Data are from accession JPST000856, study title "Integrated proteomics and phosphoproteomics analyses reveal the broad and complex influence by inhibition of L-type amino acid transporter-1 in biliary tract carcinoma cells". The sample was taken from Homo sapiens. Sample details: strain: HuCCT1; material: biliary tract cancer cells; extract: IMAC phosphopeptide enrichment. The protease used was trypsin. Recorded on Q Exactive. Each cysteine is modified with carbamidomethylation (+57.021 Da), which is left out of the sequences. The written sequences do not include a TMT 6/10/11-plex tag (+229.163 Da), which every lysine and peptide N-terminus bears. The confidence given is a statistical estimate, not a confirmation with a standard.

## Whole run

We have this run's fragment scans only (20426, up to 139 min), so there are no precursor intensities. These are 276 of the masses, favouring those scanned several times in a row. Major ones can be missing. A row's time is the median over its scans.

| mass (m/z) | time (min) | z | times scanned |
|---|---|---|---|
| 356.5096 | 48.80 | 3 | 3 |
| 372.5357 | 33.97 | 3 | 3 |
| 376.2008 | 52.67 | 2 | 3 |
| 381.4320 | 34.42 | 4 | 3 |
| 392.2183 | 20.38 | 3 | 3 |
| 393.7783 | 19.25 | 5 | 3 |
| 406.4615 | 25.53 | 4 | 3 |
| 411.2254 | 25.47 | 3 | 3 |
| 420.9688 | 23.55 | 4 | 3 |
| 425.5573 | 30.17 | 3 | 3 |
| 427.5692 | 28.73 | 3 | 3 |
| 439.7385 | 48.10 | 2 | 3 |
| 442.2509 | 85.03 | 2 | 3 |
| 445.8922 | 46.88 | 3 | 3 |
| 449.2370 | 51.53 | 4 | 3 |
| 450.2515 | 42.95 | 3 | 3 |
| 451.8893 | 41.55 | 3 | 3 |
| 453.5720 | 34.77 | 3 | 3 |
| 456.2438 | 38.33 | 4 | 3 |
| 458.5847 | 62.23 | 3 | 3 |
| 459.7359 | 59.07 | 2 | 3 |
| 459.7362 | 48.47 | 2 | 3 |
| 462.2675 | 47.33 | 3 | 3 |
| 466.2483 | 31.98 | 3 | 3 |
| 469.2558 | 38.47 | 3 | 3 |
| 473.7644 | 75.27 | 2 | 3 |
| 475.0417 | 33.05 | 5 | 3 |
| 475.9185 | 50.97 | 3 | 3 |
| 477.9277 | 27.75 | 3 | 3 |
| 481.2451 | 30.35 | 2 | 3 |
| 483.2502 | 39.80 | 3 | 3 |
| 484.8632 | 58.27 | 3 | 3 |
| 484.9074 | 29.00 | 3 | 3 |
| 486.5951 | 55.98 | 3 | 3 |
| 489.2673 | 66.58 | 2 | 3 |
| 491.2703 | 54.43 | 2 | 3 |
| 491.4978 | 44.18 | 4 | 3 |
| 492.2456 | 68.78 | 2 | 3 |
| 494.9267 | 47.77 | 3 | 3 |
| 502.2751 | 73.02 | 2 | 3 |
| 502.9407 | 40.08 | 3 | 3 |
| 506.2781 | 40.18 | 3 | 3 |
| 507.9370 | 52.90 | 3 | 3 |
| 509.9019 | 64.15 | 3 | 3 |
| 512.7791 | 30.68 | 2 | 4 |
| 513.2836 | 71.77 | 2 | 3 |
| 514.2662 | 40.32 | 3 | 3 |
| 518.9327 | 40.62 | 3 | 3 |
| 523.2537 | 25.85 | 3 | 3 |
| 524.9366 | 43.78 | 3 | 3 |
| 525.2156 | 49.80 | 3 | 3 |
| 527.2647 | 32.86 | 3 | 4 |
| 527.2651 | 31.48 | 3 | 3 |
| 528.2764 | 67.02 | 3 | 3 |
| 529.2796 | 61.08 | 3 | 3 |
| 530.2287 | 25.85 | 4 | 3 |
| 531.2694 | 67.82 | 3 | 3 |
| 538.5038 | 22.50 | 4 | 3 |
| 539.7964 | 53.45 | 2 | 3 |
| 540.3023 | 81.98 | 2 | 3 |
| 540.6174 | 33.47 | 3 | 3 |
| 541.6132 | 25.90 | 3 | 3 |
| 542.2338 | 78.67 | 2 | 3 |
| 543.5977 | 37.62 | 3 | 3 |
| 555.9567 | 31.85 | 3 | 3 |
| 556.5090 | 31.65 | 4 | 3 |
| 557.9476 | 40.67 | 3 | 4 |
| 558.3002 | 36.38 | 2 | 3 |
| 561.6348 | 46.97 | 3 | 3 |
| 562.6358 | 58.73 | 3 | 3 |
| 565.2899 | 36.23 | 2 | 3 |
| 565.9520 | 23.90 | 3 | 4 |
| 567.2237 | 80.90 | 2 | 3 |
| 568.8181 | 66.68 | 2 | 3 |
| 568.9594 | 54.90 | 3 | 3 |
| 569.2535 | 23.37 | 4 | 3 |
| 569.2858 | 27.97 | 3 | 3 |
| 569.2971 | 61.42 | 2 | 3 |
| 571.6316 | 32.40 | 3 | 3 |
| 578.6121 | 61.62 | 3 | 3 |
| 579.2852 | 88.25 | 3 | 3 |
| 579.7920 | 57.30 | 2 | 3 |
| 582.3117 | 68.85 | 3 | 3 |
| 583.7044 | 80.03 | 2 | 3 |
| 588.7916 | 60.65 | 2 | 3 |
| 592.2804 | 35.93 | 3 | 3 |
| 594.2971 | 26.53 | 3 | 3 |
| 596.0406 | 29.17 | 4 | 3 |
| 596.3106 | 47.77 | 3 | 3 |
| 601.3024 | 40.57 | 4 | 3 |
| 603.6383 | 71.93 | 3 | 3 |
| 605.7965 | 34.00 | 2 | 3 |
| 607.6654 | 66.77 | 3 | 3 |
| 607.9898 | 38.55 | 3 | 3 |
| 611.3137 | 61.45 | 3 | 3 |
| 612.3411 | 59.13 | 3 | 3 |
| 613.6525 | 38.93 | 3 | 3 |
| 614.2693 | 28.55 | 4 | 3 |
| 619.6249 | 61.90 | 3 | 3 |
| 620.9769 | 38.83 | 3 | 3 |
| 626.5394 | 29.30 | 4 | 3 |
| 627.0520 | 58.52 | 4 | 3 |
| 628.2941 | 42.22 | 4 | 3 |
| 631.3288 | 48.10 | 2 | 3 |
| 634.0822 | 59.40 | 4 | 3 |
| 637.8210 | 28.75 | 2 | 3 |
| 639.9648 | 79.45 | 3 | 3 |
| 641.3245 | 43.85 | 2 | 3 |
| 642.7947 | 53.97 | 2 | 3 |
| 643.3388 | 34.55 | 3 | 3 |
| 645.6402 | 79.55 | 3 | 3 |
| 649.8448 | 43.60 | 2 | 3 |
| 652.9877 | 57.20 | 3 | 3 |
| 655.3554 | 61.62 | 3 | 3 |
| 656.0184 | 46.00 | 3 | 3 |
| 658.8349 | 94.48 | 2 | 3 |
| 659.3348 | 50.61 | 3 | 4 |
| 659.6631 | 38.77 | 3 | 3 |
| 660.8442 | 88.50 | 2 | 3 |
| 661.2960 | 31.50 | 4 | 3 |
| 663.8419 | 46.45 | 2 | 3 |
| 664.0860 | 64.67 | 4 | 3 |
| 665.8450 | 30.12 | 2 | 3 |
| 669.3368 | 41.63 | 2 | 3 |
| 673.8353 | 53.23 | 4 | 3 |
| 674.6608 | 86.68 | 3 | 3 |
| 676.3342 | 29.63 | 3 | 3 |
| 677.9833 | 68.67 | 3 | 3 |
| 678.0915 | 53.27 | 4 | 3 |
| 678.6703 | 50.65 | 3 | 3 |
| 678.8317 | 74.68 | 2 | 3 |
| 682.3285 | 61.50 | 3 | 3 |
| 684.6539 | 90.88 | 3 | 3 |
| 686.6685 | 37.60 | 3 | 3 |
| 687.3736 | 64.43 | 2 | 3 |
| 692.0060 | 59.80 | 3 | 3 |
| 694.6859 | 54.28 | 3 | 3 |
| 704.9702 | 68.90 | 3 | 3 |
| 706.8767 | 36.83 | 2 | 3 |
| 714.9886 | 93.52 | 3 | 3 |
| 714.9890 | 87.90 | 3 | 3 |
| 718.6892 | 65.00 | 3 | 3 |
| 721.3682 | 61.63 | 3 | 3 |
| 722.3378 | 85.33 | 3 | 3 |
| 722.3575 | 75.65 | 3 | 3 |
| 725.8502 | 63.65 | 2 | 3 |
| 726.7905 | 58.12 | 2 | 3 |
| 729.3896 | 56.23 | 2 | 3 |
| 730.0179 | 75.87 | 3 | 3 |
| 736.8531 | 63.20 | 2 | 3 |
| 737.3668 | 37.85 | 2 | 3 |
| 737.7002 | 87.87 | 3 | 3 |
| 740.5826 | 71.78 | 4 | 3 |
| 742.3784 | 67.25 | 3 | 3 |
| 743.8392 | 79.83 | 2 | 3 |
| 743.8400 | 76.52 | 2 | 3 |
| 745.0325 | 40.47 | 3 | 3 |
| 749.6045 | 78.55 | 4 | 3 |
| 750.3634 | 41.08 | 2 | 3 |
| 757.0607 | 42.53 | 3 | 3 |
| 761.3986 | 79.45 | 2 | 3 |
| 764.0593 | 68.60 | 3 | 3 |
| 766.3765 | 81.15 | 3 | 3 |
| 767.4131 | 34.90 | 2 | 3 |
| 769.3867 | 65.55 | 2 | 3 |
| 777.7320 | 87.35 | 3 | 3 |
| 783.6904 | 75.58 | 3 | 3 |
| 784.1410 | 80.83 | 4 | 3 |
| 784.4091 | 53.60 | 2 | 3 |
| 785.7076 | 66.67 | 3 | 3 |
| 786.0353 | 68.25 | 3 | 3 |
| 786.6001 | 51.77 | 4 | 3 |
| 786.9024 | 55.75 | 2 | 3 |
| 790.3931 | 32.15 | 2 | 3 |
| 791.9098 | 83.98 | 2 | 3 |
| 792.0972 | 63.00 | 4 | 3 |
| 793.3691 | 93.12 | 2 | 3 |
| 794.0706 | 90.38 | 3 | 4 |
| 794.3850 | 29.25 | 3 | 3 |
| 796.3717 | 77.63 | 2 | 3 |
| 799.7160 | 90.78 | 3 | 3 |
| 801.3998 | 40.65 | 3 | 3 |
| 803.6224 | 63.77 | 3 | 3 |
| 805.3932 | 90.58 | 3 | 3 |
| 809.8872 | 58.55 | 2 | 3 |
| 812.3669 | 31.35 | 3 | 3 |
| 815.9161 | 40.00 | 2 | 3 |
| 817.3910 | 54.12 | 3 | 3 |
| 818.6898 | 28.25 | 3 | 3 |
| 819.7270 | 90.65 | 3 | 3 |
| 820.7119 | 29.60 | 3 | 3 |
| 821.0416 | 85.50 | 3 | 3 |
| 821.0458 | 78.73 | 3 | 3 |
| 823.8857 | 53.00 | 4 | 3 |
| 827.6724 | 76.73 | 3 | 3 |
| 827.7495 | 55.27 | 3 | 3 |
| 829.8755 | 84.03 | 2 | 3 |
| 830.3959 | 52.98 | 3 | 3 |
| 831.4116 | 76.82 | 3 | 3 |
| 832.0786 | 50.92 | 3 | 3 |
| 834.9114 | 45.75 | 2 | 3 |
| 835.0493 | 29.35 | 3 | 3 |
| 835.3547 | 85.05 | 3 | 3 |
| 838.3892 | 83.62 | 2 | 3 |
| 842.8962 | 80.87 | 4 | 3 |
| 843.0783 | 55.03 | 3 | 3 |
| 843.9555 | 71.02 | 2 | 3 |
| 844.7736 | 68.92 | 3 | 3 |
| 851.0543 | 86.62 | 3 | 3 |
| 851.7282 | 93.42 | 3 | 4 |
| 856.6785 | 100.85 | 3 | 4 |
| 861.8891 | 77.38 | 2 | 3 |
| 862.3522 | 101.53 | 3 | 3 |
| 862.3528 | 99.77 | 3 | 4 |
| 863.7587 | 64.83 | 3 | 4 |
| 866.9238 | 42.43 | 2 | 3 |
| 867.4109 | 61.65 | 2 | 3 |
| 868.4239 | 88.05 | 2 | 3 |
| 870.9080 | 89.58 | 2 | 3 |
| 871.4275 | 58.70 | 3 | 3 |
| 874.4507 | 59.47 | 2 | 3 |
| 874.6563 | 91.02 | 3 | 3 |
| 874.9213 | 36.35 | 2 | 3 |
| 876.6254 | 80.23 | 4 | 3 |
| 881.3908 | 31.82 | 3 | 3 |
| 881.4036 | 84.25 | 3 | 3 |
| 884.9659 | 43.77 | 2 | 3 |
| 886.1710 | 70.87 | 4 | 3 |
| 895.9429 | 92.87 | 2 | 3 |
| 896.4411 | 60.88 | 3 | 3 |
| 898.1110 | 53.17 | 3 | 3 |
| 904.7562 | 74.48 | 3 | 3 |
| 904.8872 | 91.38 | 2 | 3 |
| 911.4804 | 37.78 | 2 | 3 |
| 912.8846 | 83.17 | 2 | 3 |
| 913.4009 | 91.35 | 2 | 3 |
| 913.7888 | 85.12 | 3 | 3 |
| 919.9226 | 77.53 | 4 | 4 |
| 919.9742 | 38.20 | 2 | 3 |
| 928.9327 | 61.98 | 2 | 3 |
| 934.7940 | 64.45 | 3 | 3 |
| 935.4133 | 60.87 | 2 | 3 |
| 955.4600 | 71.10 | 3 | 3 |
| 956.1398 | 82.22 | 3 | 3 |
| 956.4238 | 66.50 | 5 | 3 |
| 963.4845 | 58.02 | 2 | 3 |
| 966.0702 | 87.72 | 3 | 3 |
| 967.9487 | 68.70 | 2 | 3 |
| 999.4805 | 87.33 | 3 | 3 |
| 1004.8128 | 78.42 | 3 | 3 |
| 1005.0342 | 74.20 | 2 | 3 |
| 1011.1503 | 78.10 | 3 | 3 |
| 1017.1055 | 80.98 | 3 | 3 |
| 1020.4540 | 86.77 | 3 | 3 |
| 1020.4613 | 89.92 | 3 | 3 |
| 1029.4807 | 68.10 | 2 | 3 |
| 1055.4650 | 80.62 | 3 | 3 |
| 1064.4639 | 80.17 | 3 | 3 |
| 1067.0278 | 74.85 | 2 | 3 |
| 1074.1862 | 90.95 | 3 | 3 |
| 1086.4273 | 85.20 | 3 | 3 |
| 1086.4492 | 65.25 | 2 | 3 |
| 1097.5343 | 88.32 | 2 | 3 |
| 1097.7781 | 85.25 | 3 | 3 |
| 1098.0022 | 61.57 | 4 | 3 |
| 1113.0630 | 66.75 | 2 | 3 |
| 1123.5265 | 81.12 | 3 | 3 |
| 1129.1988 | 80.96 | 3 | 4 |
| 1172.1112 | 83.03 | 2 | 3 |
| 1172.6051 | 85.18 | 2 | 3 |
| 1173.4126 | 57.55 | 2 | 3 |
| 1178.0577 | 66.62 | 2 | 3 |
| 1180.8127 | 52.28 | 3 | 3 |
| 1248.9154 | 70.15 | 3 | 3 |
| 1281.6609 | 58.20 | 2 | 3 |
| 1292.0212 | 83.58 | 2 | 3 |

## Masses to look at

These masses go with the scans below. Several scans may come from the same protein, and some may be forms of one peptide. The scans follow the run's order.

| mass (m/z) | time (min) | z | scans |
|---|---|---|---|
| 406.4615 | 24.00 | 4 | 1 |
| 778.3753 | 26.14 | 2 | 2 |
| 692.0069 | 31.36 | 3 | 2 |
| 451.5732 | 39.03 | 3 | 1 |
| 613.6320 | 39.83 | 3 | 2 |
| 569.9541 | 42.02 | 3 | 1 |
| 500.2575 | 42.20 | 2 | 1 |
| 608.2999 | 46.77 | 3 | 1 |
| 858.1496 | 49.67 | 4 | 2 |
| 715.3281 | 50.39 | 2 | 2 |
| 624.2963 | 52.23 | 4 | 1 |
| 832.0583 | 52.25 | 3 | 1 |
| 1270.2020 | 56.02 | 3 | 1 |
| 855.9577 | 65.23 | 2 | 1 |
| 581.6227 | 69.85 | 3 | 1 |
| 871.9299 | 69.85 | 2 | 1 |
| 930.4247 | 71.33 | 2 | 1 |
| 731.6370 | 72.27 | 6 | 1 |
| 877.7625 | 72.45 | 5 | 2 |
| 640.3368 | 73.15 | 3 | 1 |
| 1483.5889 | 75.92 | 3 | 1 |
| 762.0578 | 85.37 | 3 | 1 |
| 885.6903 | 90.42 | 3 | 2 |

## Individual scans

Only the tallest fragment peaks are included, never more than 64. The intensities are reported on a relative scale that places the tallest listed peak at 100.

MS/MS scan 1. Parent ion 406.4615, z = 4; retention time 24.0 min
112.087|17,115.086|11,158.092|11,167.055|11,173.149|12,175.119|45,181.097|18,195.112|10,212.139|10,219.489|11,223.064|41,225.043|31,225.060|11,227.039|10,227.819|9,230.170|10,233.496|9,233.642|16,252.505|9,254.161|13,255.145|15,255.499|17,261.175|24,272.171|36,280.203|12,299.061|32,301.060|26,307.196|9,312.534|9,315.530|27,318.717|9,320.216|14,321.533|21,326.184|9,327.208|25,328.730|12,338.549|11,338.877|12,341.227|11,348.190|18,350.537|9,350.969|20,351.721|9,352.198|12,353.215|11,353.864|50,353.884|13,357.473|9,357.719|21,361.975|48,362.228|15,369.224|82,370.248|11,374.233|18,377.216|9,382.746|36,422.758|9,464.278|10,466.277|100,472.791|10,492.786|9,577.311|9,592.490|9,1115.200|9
Assigned peaks: -
Interpretation: not identified

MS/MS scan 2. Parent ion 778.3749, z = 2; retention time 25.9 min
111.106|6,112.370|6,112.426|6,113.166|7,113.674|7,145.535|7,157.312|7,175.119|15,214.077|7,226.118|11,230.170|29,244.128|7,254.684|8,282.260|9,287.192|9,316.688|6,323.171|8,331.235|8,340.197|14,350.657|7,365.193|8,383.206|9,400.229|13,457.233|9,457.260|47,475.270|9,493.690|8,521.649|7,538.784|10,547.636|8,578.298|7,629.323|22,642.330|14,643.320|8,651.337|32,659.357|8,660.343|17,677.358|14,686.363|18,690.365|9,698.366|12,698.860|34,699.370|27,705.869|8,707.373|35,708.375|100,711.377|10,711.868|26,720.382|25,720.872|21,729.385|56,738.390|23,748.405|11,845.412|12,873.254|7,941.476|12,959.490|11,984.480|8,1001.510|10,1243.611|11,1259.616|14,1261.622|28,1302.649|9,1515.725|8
Assigned peaks: 175.119 [y1 +R]; 400.229 [y3 +PQ]; 1001.510 [y9]; 287.192 [b1 +G]; 383.206 [y3-NH3]; 984.480 [y9-NH3]; 457.260 [b3-H3PO4]; 578.298 [b10-H3PO4 2+]; 642.330 [b11-H3PO4 2+]; 729.385 [prec-H3PO4 2+]; 230.170 [whole tag]
Interpretation: GTS[+79.9663]PSSSSRPQR
Confidence: 35%
Other possibilities: GTSPSS[+79.9663]SSRPQR (20%); GTSPSSSS[+79.9663]RPQR (15%); GTSPSSS[+79.9663]SRPQR (15%)
From: Nuclear pore complex protein Nup93 (NUP93, Q8N1F7)

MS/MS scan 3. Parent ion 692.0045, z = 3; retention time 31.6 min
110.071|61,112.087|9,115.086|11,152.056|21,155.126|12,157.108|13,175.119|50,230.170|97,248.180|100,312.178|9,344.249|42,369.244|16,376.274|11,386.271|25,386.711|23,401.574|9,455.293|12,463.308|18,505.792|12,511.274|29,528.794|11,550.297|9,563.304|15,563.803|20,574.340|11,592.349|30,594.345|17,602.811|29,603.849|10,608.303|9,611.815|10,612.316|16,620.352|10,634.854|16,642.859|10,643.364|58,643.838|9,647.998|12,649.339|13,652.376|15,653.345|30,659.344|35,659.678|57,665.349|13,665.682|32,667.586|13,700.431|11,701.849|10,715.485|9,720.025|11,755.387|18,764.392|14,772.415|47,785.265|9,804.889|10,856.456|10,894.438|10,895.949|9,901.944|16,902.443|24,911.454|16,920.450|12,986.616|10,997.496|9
Assigned peaks: 376.274 [y1 +K]; 463.308 [y2 +S]; 592.349 [y3 +E]; 764.392 [y5 +GD]; 386.271 [b1 +R]; 772.415 [b5]; 386.711 [b5 2+]; 528.794 [b8 2+ +AGR]; 574.340 [y3-H2O]; 920.450 [y7-H3PO4]; 602.811 [y10-H3PO4 2+]; 455.293 [b2-H2O]; 755.387 [b5-NH3]; 563.304 [b9-H3PO4 2+]; 659.344 [prec-H3PO4 3+]; 112.087 [imm R-NH3]; 230.170 [whole tag]; 563.803 [b9-H3PO4 2+ isotope]; 659.678 [prec-H3PO4 3+ isotope]
Interpretation: RSPSDAGRS[+79.9663]SGDESK
Confidence: 80%
Other possibilities: RSPSDAGRSS[+79.9663]GDESK (20%)
From: Neuron navigator 2 (NAV2, Q8IVL1)

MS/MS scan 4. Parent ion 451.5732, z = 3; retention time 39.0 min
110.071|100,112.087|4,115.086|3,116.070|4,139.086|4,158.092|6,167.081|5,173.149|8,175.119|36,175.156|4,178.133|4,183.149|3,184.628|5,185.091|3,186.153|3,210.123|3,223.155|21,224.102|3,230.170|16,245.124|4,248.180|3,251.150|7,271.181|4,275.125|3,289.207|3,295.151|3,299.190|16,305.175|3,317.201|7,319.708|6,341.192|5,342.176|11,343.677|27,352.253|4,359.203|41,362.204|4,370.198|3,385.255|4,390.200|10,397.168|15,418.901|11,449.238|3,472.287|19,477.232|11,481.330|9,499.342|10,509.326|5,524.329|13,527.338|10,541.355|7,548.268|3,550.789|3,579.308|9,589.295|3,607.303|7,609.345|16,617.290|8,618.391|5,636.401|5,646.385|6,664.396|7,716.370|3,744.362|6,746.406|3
Assigned peaks: -
Interpretation: not identified

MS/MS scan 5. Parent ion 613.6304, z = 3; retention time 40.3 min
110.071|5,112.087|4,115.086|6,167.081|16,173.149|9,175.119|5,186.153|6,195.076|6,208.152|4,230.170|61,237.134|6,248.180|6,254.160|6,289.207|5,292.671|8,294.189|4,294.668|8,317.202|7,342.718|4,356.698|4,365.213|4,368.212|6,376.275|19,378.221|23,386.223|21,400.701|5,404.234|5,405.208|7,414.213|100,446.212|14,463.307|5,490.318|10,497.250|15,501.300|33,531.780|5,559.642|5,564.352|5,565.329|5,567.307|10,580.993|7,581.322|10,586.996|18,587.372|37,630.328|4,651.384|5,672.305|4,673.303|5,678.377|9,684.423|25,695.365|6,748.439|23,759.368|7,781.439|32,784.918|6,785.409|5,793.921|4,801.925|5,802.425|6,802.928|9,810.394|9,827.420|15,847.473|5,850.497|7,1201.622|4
Assigned peaks: 376.275 [y1 +K]; 490.318 [y2 +N]; 587.372 [y3 +P]; 294.189 [y3 2+]; 684.423 [y4 +P]; 342.718 [y4 2+]; 446.212 [b6 2+]; 850.497 [y6-H3PO4]; 630.328 [b3-H2O]; 759.368 [b5-NH3]; 827.420 [b6-CH4SO]; 112.087 [imm R-NH3]; 230.170 [whole tag]
Interpretation: M[+15.9949]RDAGDPS[+79.9663]PPNK
Confidence: 90%
Other possibilities: none close
From: WW domain-containing adapter protein with coiled-coil (WAC, Q9BTA9)

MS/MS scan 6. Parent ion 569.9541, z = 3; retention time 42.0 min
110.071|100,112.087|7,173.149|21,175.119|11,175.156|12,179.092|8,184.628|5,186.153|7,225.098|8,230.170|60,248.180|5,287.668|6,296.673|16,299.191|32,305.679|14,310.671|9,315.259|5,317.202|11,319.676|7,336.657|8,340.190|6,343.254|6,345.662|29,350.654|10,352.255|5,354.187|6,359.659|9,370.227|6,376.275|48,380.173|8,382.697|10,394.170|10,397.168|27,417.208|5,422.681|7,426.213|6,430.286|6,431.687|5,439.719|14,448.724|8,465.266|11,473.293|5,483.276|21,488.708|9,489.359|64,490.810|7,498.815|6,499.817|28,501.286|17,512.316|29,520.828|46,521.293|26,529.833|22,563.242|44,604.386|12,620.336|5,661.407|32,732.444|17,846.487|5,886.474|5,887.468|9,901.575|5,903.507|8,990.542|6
Assigned peaks: 376.275 [y1 +K]; 489.359 [y2 +L]; 604.386 [y3 +D]; 661.407 [y4 +G]; 732.444 [y5 +A]; 846.487 [y6 +N]; 903.507 [y7 +G]; 990.542 [y8 +S]; 397.168 [b1 +S[+79.9663]]; 359.659 [b4 2+ +PSH]; 431.687 [b6 2+ +SG]; 488.708 [b7 2+ +N]; 886.474 [y7-NH3]; 483.276 [b3-H3PO4]; 563.242 [b3-H2O]; 620.336 [b4-H3PO4]; 310.671 [b4-H3PO4 2+]; 350.654 [b4-H2O 2+]; 354.187 [b5-H3PO4 2+]; 394.170 [b5-H2O 2+]; 382.697 [b6-H3PO4 2+]; 422.681 [b6-H2O 2+]; 439.719 [b7-H3PO4 2+]; 225.098 [SH internal]; 110.071 [imm H]; 230.170 [whole tag]
Interpretation: S[+79.9663]PSHSGNAGDLK
Confidence: 98%
Other possibilities: none close
From: Protein bicaudal C homolog 1 (BICC1, Q9H694)

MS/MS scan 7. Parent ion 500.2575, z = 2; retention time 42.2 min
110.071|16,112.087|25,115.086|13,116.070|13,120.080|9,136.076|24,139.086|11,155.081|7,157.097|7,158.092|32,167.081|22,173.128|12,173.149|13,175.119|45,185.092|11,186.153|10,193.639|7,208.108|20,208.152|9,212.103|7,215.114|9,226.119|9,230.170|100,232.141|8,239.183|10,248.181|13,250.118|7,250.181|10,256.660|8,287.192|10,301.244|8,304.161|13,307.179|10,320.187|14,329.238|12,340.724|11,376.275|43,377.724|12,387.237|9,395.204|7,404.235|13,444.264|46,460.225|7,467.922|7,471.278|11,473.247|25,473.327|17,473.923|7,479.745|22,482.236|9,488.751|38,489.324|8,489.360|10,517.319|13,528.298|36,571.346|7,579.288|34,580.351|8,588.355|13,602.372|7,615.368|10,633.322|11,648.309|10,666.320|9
Assigned peaks: 175.119 [y1 +R]; 232.141 [y2 +G]; 395.204 [y3 +Y]; 482.236 [y4 +S]; 404.235 [b2 +SS]; 158.092 [y1-NH3]; 215.114 [y2-NH3]; 112.087 [imm R-NH3]; 136.076 [imm Y]; 230.170 [whole tag]
Interpretation: SSNSYGR
Confidence: 90%
Other possibilities: none close
From: RNA-binding motif protein, X-linked-like-3 (RBMXL3, Q8N7X1)

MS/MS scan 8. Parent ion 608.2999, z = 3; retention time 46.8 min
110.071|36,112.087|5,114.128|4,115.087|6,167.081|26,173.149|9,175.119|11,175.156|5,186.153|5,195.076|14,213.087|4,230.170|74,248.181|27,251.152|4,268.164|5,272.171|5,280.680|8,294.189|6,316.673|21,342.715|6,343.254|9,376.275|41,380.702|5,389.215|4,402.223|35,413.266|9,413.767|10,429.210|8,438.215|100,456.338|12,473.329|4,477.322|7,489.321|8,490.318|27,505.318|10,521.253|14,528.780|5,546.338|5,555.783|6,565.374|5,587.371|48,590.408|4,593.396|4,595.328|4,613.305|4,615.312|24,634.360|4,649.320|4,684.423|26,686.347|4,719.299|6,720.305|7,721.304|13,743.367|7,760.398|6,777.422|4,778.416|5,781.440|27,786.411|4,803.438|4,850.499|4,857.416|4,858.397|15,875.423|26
Compared with scan 5, the neutral mass is about 15.99 Da lighter. Recurring here: that scan's y1, y2, y3, y3 2+, y4 and y4 2+. Moved by the same mass, divided by the ion's charge: that scan's b6 2+ to 438.215.
Assigned peaks: 376.275 [y1 +K]; 490.318 [y2 +N]; 587.371 [y3 +P]; 294.189 [y3 2+]; 684.423 [y4 +P]; 342.715 [y4 2+]; 316.673 [b3 2+ +MRD]; 760.398 [b5 +AG]; 380.702 [b5 2+]; 875.423 [b6 +D]; 438.215 [b6 2+]; 850.499 [y6-H3PO4]; 615.312 [b3-NH3]; 686.347 [b4-NH3]; 743.367 [b5-NH3]; 857.416 [b6-H2O]; 858.397 [b6-NH3]; 429.210 [b6-H2O 2+]; 521.253 [b8-H3PO4 2+]; 489.321 [a2]; 213.087 [DP internal]; 112.087 [imm R-NH3]; 230.170 [whole tag]
Interpretation: MRDAGDPS[+79.9663]PPNK
Confidence: 99%
Other possibilities: none close
From: WW domain-containing adapter protein with coiled-coil (WAC, Q9BTA9)

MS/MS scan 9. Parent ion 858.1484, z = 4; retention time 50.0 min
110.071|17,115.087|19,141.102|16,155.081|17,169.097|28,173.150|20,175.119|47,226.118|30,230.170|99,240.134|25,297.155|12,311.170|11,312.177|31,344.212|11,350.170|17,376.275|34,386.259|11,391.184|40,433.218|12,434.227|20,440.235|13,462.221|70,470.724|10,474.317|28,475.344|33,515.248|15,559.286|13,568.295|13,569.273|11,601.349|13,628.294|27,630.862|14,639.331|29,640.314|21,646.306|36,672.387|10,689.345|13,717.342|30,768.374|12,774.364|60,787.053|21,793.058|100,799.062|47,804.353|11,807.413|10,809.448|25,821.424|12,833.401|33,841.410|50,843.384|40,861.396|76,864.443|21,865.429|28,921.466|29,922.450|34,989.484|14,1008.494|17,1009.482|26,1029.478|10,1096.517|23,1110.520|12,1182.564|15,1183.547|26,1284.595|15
Assigned peaks: 175.119 [y1 +R]; 312.177 [y2 +H]; 440.235 [y3 +Q]; 568.295 [y4 +Q]; 639.331 [y5 +A]; 768.374 [y6 +Q[+0.9840]]; 865.429 [y7 +P]; 433.218 [y7 2+]; 922.450 [y8 +G]; 1009.482 [y9 +S]; 1096.517 [y10 +S]; 1183.547 [y11 +S]; 1284.595 [y12 +T]; 861.396 [y18-NH3 2+]; 1029.478 [b20-NH3 2+]; 226.118 [PGA internal]; 240.134 [PAA internal]; 297.155 [PGAA internal]; 311.170 [PAAA internal]; 110.071 [imm H]; 230.170 [whole tag]
Interpretation: CAPS[+79.9663]AGSPAAAVGRESPGAAATSSSGPQ[+0.9840]AQQHR
Confidence: 65%
Other possibilities: CAPS[+79.9663]AGSPAAAVGRESPGAAATSSSGPQAQ[+0.9840]QHR (25%)
From: 7SK snRNA methylphosphate capping enzyme (MEPCE, Q7L2J0)

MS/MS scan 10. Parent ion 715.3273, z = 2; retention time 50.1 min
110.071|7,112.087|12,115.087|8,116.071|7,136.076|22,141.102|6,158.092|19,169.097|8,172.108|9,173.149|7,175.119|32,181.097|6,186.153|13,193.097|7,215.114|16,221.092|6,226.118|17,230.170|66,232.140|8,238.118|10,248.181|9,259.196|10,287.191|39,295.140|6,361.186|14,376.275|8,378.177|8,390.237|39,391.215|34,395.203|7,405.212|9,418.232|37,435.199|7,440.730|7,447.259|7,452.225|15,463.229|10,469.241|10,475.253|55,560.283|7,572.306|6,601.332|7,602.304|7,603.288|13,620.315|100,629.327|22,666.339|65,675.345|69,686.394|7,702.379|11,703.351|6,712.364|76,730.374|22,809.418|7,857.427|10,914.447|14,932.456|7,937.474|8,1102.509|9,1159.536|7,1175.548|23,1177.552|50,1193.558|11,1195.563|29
Assigned peaks: 175.119 [y1 +R]; 232.140 [y2 +G]; 395.203 [y3 +Y]; 452.225 [y4 +G]; 620.315 [y6 +PA]; 287.191 [b1 +G]; 418.232 [b2 +M]; 475.253 [b3 +G]; 572.306 [b4 +P]; 629.327 [b5 +G]; 158.092 [y1-NH3]; 215.114 [y2-NH3]; 378.177 [y3-NH3]; 435.199 [y4-NH3]; 603.288 [y6-NH3]; 703.351 [y7-H3PO4]; 857.427 [y9-H3PO4]; 914.447 [y10-H3PO4]; 712.364 [b6-H3PO4]; 809.418 [b7-H3PO4]; 937.474 [b9-H3PO4]; 259.196 [a1]; 390.237 [a2]; 447.259 [a3]; 601.332 [a5]; 666.339 [prec-H3PO4 2+]; 141.102 [PA-CO internal]; 169.097 [PA internal]; 193.097 [GY-CO internal]; 221.092 [GY internal]; 226.118 [PAG internal]; 112.087 [imm R-NH3]; 136.076 [imm Y]; 230.170 [whole tag]
Interpretation: GMGPGT[+79.9663]PAGYGR
Confidence: 99%
Other possibilities: none close
From: Splicing factor, proline- and glutamine-rich (SFPQ, P23246)

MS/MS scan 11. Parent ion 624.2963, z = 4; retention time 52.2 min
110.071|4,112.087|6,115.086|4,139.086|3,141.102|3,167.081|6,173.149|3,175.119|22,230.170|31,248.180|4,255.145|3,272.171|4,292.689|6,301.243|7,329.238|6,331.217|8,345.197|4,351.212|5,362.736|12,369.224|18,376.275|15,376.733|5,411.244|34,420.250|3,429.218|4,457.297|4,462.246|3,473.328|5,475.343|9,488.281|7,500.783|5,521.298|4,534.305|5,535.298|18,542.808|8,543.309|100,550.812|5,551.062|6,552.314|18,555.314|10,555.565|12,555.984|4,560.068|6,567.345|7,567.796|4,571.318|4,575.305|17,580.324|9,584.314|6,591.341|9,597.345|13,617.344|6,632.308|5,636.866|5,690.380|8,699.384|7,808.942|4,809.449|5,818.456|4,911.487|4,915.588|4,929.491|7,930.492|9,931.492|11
Assigned peaks: 175.119 [y1 +R]; 272.171 [y2 +P]; 369.224 [y3 +P]; 331.217 [b1 +T]; 292.689 [b3 2+ +PR]; 376.733 [b5 2+ +PA]; 255.145 [y2-NH3]; 351.212 [y3-H2O]; 535.298 [y5-H3PO4]; 567.345 [b3-NH3]; 411.244 [b6-H3PO4 2+]; 488.281 [b8-H3PO4 2+]; 580.324 [b10-H3PO4 2+]; 636.866 [b11-H3PO4 2+]; 112.087 [imm R-NH3]; 230.170 [whole tag]
Interpretation: TPRPAS[+79.9663]PGPSLPARS[+79.9663]PS[+79.9663]PPR
Confidence: 95%
Other possibilities: none close
From: MICAL-like protein 2 (MICALL2, Q8IY33)

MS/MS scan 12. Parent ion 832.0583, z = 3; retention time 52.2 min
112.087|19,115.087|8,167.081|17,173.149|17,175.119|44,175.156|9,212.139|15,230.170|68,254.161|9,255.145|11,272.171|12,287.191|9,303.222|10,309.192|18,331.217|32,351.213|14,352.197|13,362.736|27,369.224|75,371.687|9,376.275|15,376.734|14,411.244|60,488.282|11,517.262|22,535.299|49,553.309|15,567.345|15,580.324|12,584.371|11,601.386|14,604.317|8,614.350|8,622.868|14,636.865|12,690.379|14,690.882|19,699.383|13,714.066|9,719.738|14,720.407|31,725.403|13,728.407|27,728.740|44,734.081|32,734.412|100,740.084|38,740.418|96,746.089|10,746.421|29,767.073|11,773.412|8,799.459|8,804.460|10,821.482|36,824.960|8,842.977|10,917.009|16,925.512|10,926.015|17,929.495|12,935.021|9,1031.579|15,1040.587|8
Same neutral mass as scan 11, at another charge and at about the same time. The peaks in common include scan 11's b1, b5 2+, y1, y2 and y3.
Assigned peaks: 175.119 [y1 +R]; 272.171 [y2 +P]; 369.224 [y3 +P]; 331.217 [b1 +T]; 584.371 [b3 +PR]; 376.734 [b5 2+ +PA]; 254.161 [y2-H2O]; 255.145 [y2-NH3]; 351.213 [y3-H2O]; 352.197 [y3-NH3]; 535.299 [y5-H3PO4]; 567.345 [b3-NH3]; 821.482 [b6-H3PO4]; 411.244 [b6-H3PO4 2+]; 488.282 [b8-H3PO4 2+]; 580.324 [b10-H3PO4 2+]; 636.865 [b11-H3PO4 2+]; 303.222 [a1]; 112.087 [imm R-NH3]; 230.170 [whole tag]
Interpretation: TPRPAS[+79.9663]PGPSLPARS[+79.9663]PS[+79.9663]PPR
Confidence: 95%
Other possibilities: none close
From: MICAL-like protein 2 (MICALL2, Q8IY33)

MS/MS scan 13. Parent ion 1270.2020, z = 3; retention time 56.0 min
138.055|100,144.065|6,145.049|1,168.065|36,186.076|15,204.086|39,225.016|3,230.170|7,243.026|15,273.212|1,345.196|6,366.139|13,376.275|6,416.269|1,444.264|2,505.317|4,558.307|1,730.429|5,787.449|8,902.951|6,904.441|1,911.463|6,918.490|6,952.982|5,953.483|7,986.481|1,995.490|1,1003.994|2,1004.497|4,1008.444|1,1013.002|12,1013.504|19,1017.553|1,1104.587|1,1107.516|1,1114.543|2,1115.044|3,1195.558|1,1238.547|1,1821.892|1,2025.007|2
Assigned peaks: 376.275 [y1 +K]; 505.317 [y2 +E]; 730.429 [y4 +PQ]; 787.449 [y5 +G]; 918.490 [y6 +M]; 1017.553 [y7 +V]; 1104.587 [y8 +S]; 345.196 [b1 +D]; 444.264 [b2 +V]; 558.307 [b3 +N]; 904.441 [b6 +CSV]; 416.269 [a2]; 138.055 [ox HexNAc fragment]; 144.065 [ox HexNAc fragment]; 168.065 [ox HexNAc-2H2O]; 186.076 [ox HexNAc-H2O]; 204.086 [ox HexNAc]; 366.139 [ox HexHexNAc]; 911.463 [Y0 2+]; 1013.002 [Y1 2+]; 1114.543 [Y2 2+]; 1195.558 [Y3 2+]; 2025.007 [Y1]; 230.170 [whole tag]; 1013.504 [Y1 2+ isotope]; 1115.044 [Y2 2+ isotope]
Interpretation: DVNCSVMGPQEK carrying about 1986 Da of N-glycan of unsettled composition, taking the precursor as the M+1 isotope peak
Confidence: 90%
Other possibilities: none close
From: Dipeptidyl peptidase 1 (CTSC, P53634)

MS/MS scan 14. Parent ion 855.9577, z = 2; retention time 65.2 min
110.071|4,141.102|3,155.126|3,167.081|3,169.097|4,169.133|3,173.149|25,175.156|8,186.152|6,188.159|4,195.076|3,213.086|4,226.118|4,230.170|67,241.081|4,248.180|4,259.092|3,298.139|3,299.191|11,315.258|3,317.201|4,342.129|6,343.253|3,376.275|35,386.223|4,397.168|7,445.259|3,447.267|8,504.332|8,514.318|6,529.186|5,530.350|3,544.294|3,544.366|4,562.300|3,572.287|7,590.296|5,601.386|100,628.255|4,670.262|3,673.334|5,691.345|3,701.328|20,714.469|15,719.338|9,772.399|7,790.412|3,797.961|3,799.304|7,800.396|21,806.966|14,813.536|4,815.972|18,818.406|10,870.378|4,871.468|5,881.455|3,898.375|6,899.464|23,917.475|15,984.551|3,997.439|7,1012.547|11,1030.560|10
Assigned peaks: 376.275 [y1 +K]; 504.332 [y2 +Q]; 601.386 [y3 +P]; 714.469 [y4 +I]; 813.536 [y5 +V]; 397.168 [b1 +S[+79.9663]]; 670.262 [b4 +SGE]; 799.304 [b5 +E]; 898.375 [b6 +V]; 997.439 [b7 +V]; 386.223 [b2-H3PO4]; 572.287 [b4-H3PO4]; 701.328 [b5-H3PO4]; 800.396 [b6-H3PO4]; 899.464 [b7-H3PO4]; 1012.547 [b8-H3PO4]; 870.378 [a6]; 806.966 [prec-H3PO4 2+]; 226.118 [PQ internal]; 241.081 [EE-H2O internal]; 259.092 [EE internal]; 230.170 [whole tag]
Interpretation: S[+79.9663]SGEEVVIPQK
Confidence: 70%
Other possibilities: SS[+79.9663]GEEVVIPQK (25%)
From: Nucleolin (NCL, P19338)

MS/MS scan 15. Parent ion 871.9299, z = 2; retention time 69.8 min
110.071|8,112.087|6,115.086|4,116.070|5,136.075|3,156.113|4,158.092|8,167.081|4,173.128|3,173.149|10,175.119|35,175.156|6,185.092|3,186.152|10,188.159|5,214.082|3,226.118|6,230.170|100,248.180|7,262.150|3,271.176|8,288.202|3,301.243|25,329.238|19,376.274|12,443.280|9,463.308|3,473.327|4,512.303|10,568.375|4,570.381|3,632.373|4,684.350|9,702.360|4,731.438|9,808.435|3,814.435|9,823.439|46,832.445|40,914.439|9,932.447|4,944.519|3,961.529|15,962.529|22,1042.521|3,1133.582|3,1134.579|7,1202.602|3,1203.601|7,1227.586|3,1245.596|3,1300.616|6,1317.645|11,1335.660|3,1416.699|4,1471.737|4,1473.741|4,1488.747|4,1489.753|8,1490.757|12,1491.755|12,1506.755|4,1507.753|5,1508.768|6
Assigned peaks: 175.119 [y1 +R]; 288.202 [y2 +L]; 632.373 [y6]; 731.438 [y7 +V]; 961.529 [y9 +TE]; 1133.582 [y11 +GD]; 329.238 [b1 +V]; 443.280 [b2 +N]; 158.092 [y1-NH3]; 271.176 [y2-NH3]; 1202.602 [y12-H3PO4]; 512.303 [b3-H3PO4]; 684.350 [b5-H3PO4]; 914.439 [b7-H3PO4]; 301.243 [a1]; 112.087 [imm R-NH3]; 230.170 [whole tag]
Interpretation: VNS[+79.9663]GDTEVGSSLLR
Confidence: 99%
Other possibilities: none close
From: E3 ubiquitin-protein ligase MYCBP2 (MYCBP2, O75592)

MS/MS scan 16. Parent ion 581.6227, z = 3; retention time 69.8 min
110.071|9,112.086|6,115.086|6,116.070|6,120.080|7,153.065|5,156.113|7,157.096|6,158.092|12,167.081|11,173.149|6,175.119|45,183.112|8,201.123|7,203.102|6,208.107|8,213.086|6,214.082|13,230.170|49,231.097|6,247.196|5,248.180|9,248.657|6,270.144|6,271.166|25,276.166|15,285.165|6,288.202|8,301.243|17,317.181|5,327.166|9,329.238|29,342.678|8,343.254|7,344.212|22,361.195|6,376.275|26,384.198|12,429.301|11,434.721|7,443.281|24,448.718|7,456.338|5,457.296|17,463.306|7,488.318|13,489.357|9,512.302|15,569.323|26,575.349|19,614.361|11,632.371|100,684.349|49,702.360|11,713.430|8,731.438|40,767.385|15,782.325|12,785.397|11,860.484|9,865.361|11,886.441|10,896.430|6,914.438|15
Same neutral mass as scan 15, in a different charge state and at about the same time. Shared peaks include that scan's b1, b2, y1, y2, y6 and y7.
Assigned peaks: 175.119 [y1 +R]; 288.202 [y2 +L]; 488.318 [y4 +SL]; 575.349 [y5 +S]; 632.371 [y6 +G]; 731.438 [y7 +V]; 860.484 [y8 +E]; 329.238 [b1 +V]; 443.281 [b2 +N]; 782.325 [b5 +S[+79.9663]GD]; 158.092 [y1-NH3]; 614.361 [y6-H2O]; 713.430 [y7-H2O]; 512.302 [b3-H3PO4]; 569.323 [b4-H3PO4]; 684.349 [b5-H3PO4]; 785.397 [b6-H3PO4]; 865.361 [b6-H2O]; 914.438 [b7-H3PO4]; 301.243 [a1]; 157.096 [VG internal]; 183.112 [SL-H2O internal]; 201.123 [SL internal]; 203.102 [TE-CO internal]; 213.086 [TE-H2O internal]; 231.097 [TE internal]; 112.086 [imm R-NH3]; 230.170 [whole tag]
Interpretation: VNS[+79.9663]GDTEVGSSLLR
Confidence: 99%
Other possibilities: none close
From: E3 ubiquitin-protein ligase MYCBP2 (MYCBP2, O75592)

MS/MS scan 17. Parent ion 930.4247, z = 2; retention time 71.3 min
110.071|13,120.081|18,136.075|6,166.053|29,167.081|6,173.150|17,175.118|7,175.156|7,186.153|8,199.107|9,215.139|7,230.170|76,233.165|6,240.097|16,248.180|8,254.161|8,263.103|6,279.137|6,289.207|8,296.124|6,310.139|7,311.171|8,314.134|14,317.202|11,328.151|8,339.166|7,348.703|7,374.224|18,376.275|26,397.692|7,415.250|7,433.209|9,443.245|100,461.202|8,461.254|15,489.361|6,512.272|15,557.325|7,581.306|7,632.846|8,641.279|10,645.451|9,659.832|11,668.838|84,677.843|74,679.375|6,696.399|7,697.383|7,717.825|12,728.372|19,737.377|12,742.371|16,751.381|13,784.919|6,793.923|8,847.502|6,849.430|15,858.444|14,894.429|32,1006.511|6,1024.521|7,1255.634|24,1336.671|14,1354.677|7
Assigned peaks: -
Interpretation: no confident match

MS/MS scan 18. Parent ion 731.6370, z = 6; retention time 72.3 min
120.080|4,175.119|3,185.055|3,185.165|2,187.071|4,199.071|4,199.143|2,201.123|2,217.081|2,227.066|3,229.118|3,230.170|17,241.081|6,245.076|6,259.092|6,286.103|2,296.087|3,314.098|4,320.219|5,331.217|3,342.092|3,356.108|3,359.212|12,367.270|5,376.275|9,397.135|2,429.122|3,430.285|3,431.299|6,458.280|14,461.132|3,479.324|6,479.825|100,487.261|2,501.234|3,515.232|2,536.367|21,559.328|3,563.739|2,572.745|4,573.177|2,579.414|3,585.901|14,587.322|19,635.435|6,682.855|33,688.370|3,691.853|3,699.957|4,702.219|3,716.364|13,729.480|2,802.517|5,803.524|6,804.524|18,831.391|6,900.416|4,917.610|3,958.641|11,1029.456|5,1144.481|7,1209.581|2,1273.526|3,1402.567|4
Assigned peaks: 376.275 [y1 +K]; 367.270 [y2 2+ +K]; 431.299 [y3 2+ +Q]; 958.641 [y4 +P]; 479.825 [y4 2+]; 320.219 [y4 3+]; 536.367 [y5 2+ +I]; 585.901 [y6 2+ +V]; 635.435 [y7 2+ +V]; 699.957 [y8 2+ +E]; 359.212 [b1 +E]; 458.280 [b2 +V]; 587.322 [b3 +E]; 716.364 [b4 +E]; 831.391 [b5 +D]; 900.416 [b6-H3PO4]; 1029.456 [b7-H3PO4]; 1144.481 [b8-H3PO4]; 1273.526 [b9-H3PO4]; 1402.567 [b10-H3PO4]; 331.217 [a1]; 430.285 [a2]; 559.328 [a3]; 688.370 [a4]; 187.071 [GE internal]; 199.143 [VV internal]; 201.123 [VE-CO internal]; 217.081 [ED-CO internal]; 227.066 [ED-H2O internal]; 229.118 [VE internal]; 241.081 [EE-H2O internal]; 245.076 [ED internal]; 259.092 [EE internal]; 230.170 [whole tag]
Interpretation: EVEEDS[+79.9663]EDEEM[+15.9949]S[+79.9663]EDEEDDS[+79.9663]SGEEVVIPQKK
Confidence: 40%
Other possibilities: EVEEDS[+79.9663]EDEEM[+15.9949]S[+79.9663]EDEEDDSS[+79.9663]GEEVVIPQKK (35%); EVEEDS[+79.9663]EDEEM[+15.9949]SEDEEDDS[+79.9663]S[+79.9663]GEEVVIPQKK (25%)
From: Nucleolin (NCL, P19338)

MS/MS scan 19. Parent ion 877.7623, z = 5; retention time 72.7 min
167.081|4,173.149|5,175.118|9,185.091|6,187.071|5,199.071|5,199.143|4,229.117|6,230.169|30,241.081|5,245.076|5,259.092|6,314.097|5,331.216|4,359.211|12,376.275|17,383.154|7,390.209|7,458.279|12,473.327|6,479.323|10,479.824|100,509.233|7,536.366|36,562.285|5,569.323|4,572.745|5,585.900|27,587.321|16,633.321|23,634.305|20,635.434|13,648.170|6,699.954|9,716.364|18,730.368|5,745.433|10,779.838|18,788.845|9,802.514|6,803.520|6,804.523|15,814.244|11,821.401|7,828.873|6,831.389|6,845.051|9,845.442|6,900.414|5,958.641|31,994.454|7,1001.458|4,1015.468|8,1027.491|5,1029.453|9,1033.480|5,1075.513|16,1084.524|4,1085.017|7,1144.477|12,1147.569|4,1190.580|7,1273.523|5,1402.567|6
Assigned peaks: 376.275 [y1 +K]; 958.641 [y4 +PQK]; 479.824 [y4 2+]; 536.366 [y5 2+ +I]; 585.900 [y6 2+ +V]; 635.434 [y7 2+ +V]; 699.954 [y8 2+ +E]; 359.211 [b1 +E]; 458.279 [b2 +V]; 587.321 [b3 +E]; 716.364 [b4 +E]; 831.389 [b5 +D]; 900.414 [b6-H3PO4]; 1029.453 [b7-H3PO4]; 1144.477 [b8-H3PO4]; 1273.523 [b9-H3PO4]; 1402.567 [b10-H3PO4]; 331.216 [a1]; 187.071 [GE internal]; 199.143 [VV internal]; 229.117 [VE internal]; 241.081 [EE-H2O internal]; 245.076 [ED internal]; 259.092 [EE internal]; 230.169 [whole tag]
Interpretation: EVEEDS[+79.9663]EDEEM[+15.9949]S[+79.9663]EDEEDDS[+79.9663]SGEEVVIPQKK
Confidence: 40%
Other possibilities: EVEEDS[+79.9663]EDEEM[+15.9949]S[+79.9663]EDEEDDSS[+79.9663]GEEVVIPQKK (30%); EVEEDS[+79.9663]EDEEM[+15.9949]SEDEEDDS[+79.9663]S[+79.9663]GEEVVIPQKK (25%)
From: Nucleolin (NCL, P19338)

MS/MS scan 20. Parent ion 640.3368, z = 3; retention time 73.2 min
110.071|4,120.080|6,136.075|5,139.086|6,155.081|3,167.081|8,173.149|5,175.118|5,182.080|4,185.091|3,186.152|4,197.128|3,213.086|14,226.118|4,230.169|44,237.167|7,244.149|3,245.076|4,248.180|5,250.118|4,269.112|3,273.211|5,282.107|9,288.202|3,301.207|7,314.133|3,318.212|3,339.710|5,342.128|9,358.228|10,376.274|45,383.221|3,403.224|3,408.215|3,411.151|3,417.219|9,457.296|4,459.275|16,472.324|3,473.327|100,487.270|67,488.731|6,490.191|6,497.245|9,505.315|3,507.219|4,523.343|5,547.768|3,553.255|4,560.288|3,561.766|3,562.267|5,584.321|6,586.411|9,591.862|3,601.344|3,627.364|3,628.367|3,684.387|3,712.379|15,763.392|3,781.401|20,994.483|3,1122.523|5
Assigned peaks: 376.274 [y1 +K]; 473.327 [y2 +P]; 237.167 [y2 2+]; 586.411 [y3 +L]; 301.207 [b1 +A]; 358.228 [b2 +G]; 487.270 [b3 +E]; 584.321 [b4 +P]; 712.379 [b5 +Q]; 1122.523 [b9-H3PO4]; 273.211 [a1]; 459.275 [a3]; 684.387 [a5]; 185.091 [PD-CO internal]; 213.086 [PD internal]; 226.118 [PQ internal]; 245.076 [DE internal]; 342.128 [PDE internal]; 230.169 [whole tag]
Interpretation: AGEPQS[+79.9663]PDELLPK
Confidence: 99%
Other possibilities: none close
From: Mitochondrial import receptor subunit TOM22 homolog (TOMM22, Q9NS69)

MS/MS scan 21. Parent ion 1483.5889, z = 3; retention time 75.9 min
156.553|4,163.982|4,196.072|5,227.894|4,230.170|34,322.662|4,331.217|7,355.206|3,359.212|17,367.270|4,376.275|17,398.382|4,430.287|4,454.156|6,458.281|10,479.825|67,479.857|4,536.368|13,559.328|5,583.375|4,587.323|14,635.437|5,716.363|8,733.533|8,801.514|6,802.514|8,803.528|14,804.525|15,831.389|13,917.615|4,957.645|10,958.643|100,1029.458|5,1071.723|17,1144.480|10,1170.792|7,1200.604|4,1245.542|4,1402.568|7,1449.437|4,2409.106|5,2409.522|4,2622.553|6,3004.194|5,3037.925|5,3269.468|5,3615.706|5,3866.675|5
Assigned peaks: 376.275 [y1 +K]; 733.533 [y2 +K]; 367.270 [y2 2+]; 958.643 [y4 +PQ]; 479.825 [y4 2+]; 1071.723 [y5 +I]; 536.368 [y5 2+]; 1170.792 [y6 +V]; 635.437 [y7 2+ +V]; 359.212 [b1 +E]; 458.281 [b2 +V]; 587.323 [b3 +E]; 716.363 [b4 +E]; 831.389 [b5 +D]; 1029.458 [b7-H3PO4]; 1144.480 [b8-H3PO4]; 1402.568 [b10-H3PO4]; 331.217 [a1]; 430.287 [a2]; 559.328 [a3]; 583.375 [PQK internal]; 230.170 [whole tag]
Interpretation: EVEEDS[+79.9663]EDEEMS[+79.9663]EDEEDDS[+79.9663]S[+79.9663]GEEVVIPQKK
Confidence: 85%
Other possibilities: none close
From: Nucleolin (NCL, P19338)

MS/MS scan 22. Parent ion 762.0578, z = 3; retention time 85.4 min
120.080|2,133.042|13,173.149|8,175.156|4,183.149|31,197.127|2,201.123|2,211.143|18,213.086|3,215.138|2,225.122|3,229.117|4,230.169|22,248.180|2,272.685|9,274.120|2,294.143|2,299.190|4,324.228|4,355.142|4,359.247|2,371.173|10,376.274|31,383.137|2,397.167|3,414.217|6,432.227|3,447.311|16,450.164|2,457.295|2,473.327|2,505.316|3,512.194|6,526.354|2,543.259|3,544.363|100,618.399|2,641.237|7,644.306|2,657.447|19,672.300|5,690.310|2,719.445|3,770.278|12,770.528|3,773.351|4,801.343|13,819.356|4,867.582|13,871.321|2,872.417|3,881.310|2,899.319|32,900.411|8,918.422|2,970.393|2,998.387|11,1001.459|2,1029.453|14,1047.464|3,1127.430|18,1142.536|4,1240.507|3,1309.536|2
Assigned peaks: 376.274 [y1 +K]; 397.167 [b1 +S[+79.9663]]; 512.194 [b2 +D]; 641.237 [b3 +E]; 770.278 [b4 +E]; 899.319 [b5 +E]; 801.343 [b9 2+]; 359.247 [y1-NH3]; 414.217 [b2-H3PO4]; 543.259 [b3-H3PO4]; 672.300 [b4-H3PO4]; 881.310 [b5-H2O]; 871.321 [a5]; 230.169 [whole tag]
Interpretation: S[+79.9663]DEEEESKEPPIK
Confidence: 99%
Other possibilities: none close
From: E3 ubiquitin-protein ligase MYCBP2 (MYCBP2, O75592)

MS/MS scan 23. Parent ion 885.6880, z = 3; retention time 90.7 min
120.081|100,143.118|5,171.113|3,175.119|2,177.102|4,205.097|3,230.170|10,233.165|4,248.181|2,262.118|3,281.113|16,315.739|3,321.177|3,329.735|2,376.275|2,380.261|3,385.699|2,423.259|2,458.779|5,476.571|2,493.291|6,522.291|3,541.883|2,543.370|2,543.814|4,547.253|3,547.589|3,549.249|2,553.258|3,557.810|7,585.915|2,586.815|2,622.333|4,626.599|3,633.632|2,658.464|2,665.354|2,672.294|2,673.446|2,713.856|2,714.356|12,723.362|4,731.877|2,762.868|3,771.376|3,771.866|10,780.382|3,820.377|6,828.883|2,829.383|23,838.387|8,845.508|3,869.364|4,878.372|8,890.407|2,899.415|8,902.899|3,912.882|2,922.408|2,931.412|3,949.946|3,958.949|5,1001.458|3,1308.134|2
Assigned peaks: -
Interpretation: no confident match

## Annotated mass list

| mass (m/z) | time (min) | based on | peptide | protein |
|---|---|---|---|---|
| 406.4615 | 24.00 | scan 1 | unknown | - |
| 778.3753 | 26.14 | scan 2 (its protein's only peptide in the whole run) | GTS[+79.9663]PSSSSRPQR (site uncertain) | NUP93 (rests on one peptide) |
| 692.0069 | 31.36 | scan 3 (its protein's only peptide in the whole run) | RSPSDAGRS[+79.9663]SGDESK (site uncertain) | NAV2 (rests on one peptide) |
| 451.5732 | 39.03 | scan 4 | unknown | - |
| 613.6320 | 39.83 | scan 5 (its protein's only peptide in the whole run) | M[+15.9949]RDAGDPS[+79.9663]PPNK | WAC (rests on one peptide) |
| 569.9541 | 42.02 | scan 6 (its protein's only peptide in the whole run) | S[+79.9663]PSHSGNAGDLK | BICC1 (rests on one peptide) |
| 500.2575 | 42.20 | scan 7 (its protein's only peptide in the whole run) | SSNSYGR | RBMXL3 (rests on one peptide) |
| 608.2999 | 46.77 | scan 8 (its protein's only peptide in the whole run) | MRDAGDPS[+79.9663]PPNK | WAC (rests on one peptide) |
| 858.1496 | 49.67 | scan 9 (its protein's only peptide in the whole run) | CAPS[+79.9663]AGSPAAAVGRESPGAAATSSSGPQ[+0.9840]AQQHR (uncertain) | MEPCE (rests on one peptide) |
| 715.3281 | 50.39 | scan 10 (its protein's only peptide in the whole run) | GMGPGT[+79.9663]PAGYGR | SFPQ (rests on one peptide) |
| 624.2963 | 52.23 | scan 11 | TPRPAS[+79.9663]PGPSLPARS[+79.9663]PS[+79.9663]PPR | MICALL2 |
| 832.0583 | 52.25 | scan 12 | TPRPAS[+79.9663]PGPSLPARS[+79.9663]PS[+79.9663]PPR | MICALL2 |
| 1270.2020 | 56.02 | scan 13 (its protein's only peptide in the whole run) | DVNCSVMGPQEK with an N-glycan of about 1986 Da, composition not settled, taking the precursor as the M+1 isotope peak | CTSC (rests on one peptide) |
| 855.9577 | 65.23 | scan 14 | S[+79.9663]SGEEVVIPQK (site uncertain) | NCL |
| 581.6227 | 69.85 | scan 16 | VNS[+79.9663]GDTEVGSSLLR | MYCBP2 |
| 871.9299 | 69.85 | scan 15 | VNS[+79.9663]GDTEVGSSLLR | MYCBP2 |
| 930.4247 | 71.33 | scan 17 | unknown | - |
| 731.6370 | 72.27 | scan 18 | EVEEDS[+79.9663]EDEEM[+15.9949]S[+79.9663]EDEEDDS[+79.9663]SGEEVVIPQKK (site uncertain) | NCL |
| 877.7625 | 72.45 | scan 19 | EVEEDS[+79.9663]EDEEM[+15.9949]S[+79.9663]EDEEDDS[+79.9663]SGEEVVIPQKK (site uncertain) | NCL |
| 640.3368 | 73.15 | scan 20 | AGEPQS[+79.9663]PDELLPK | TOMM22 |
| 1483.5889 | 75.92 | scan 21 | EVEEDS[+79.9663]EDEEMS[+79.9663]EDEEDDS[+79.9663]S[+79.9663]GEEVVIPQKK | NCL |
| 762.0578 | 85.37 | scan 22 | S[+79.9663]DEEEESKEPPIK | MYCBP2 |
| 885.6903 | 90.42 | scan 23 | unknown | - |

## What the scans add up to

- Scans 14, 18, 19 and 21: 2 peptides of Nucleolin (NCL, P19338). These scans cover residues 23-52 of its 710 residues.
- Scans 15, 16 and 22: 2 peptides of E3 ubiquitin-protein ligase MYCBP2 (MYCBP2, O75592). These scans cover residues 183-195 and 3503-3516 of its 4678 residues.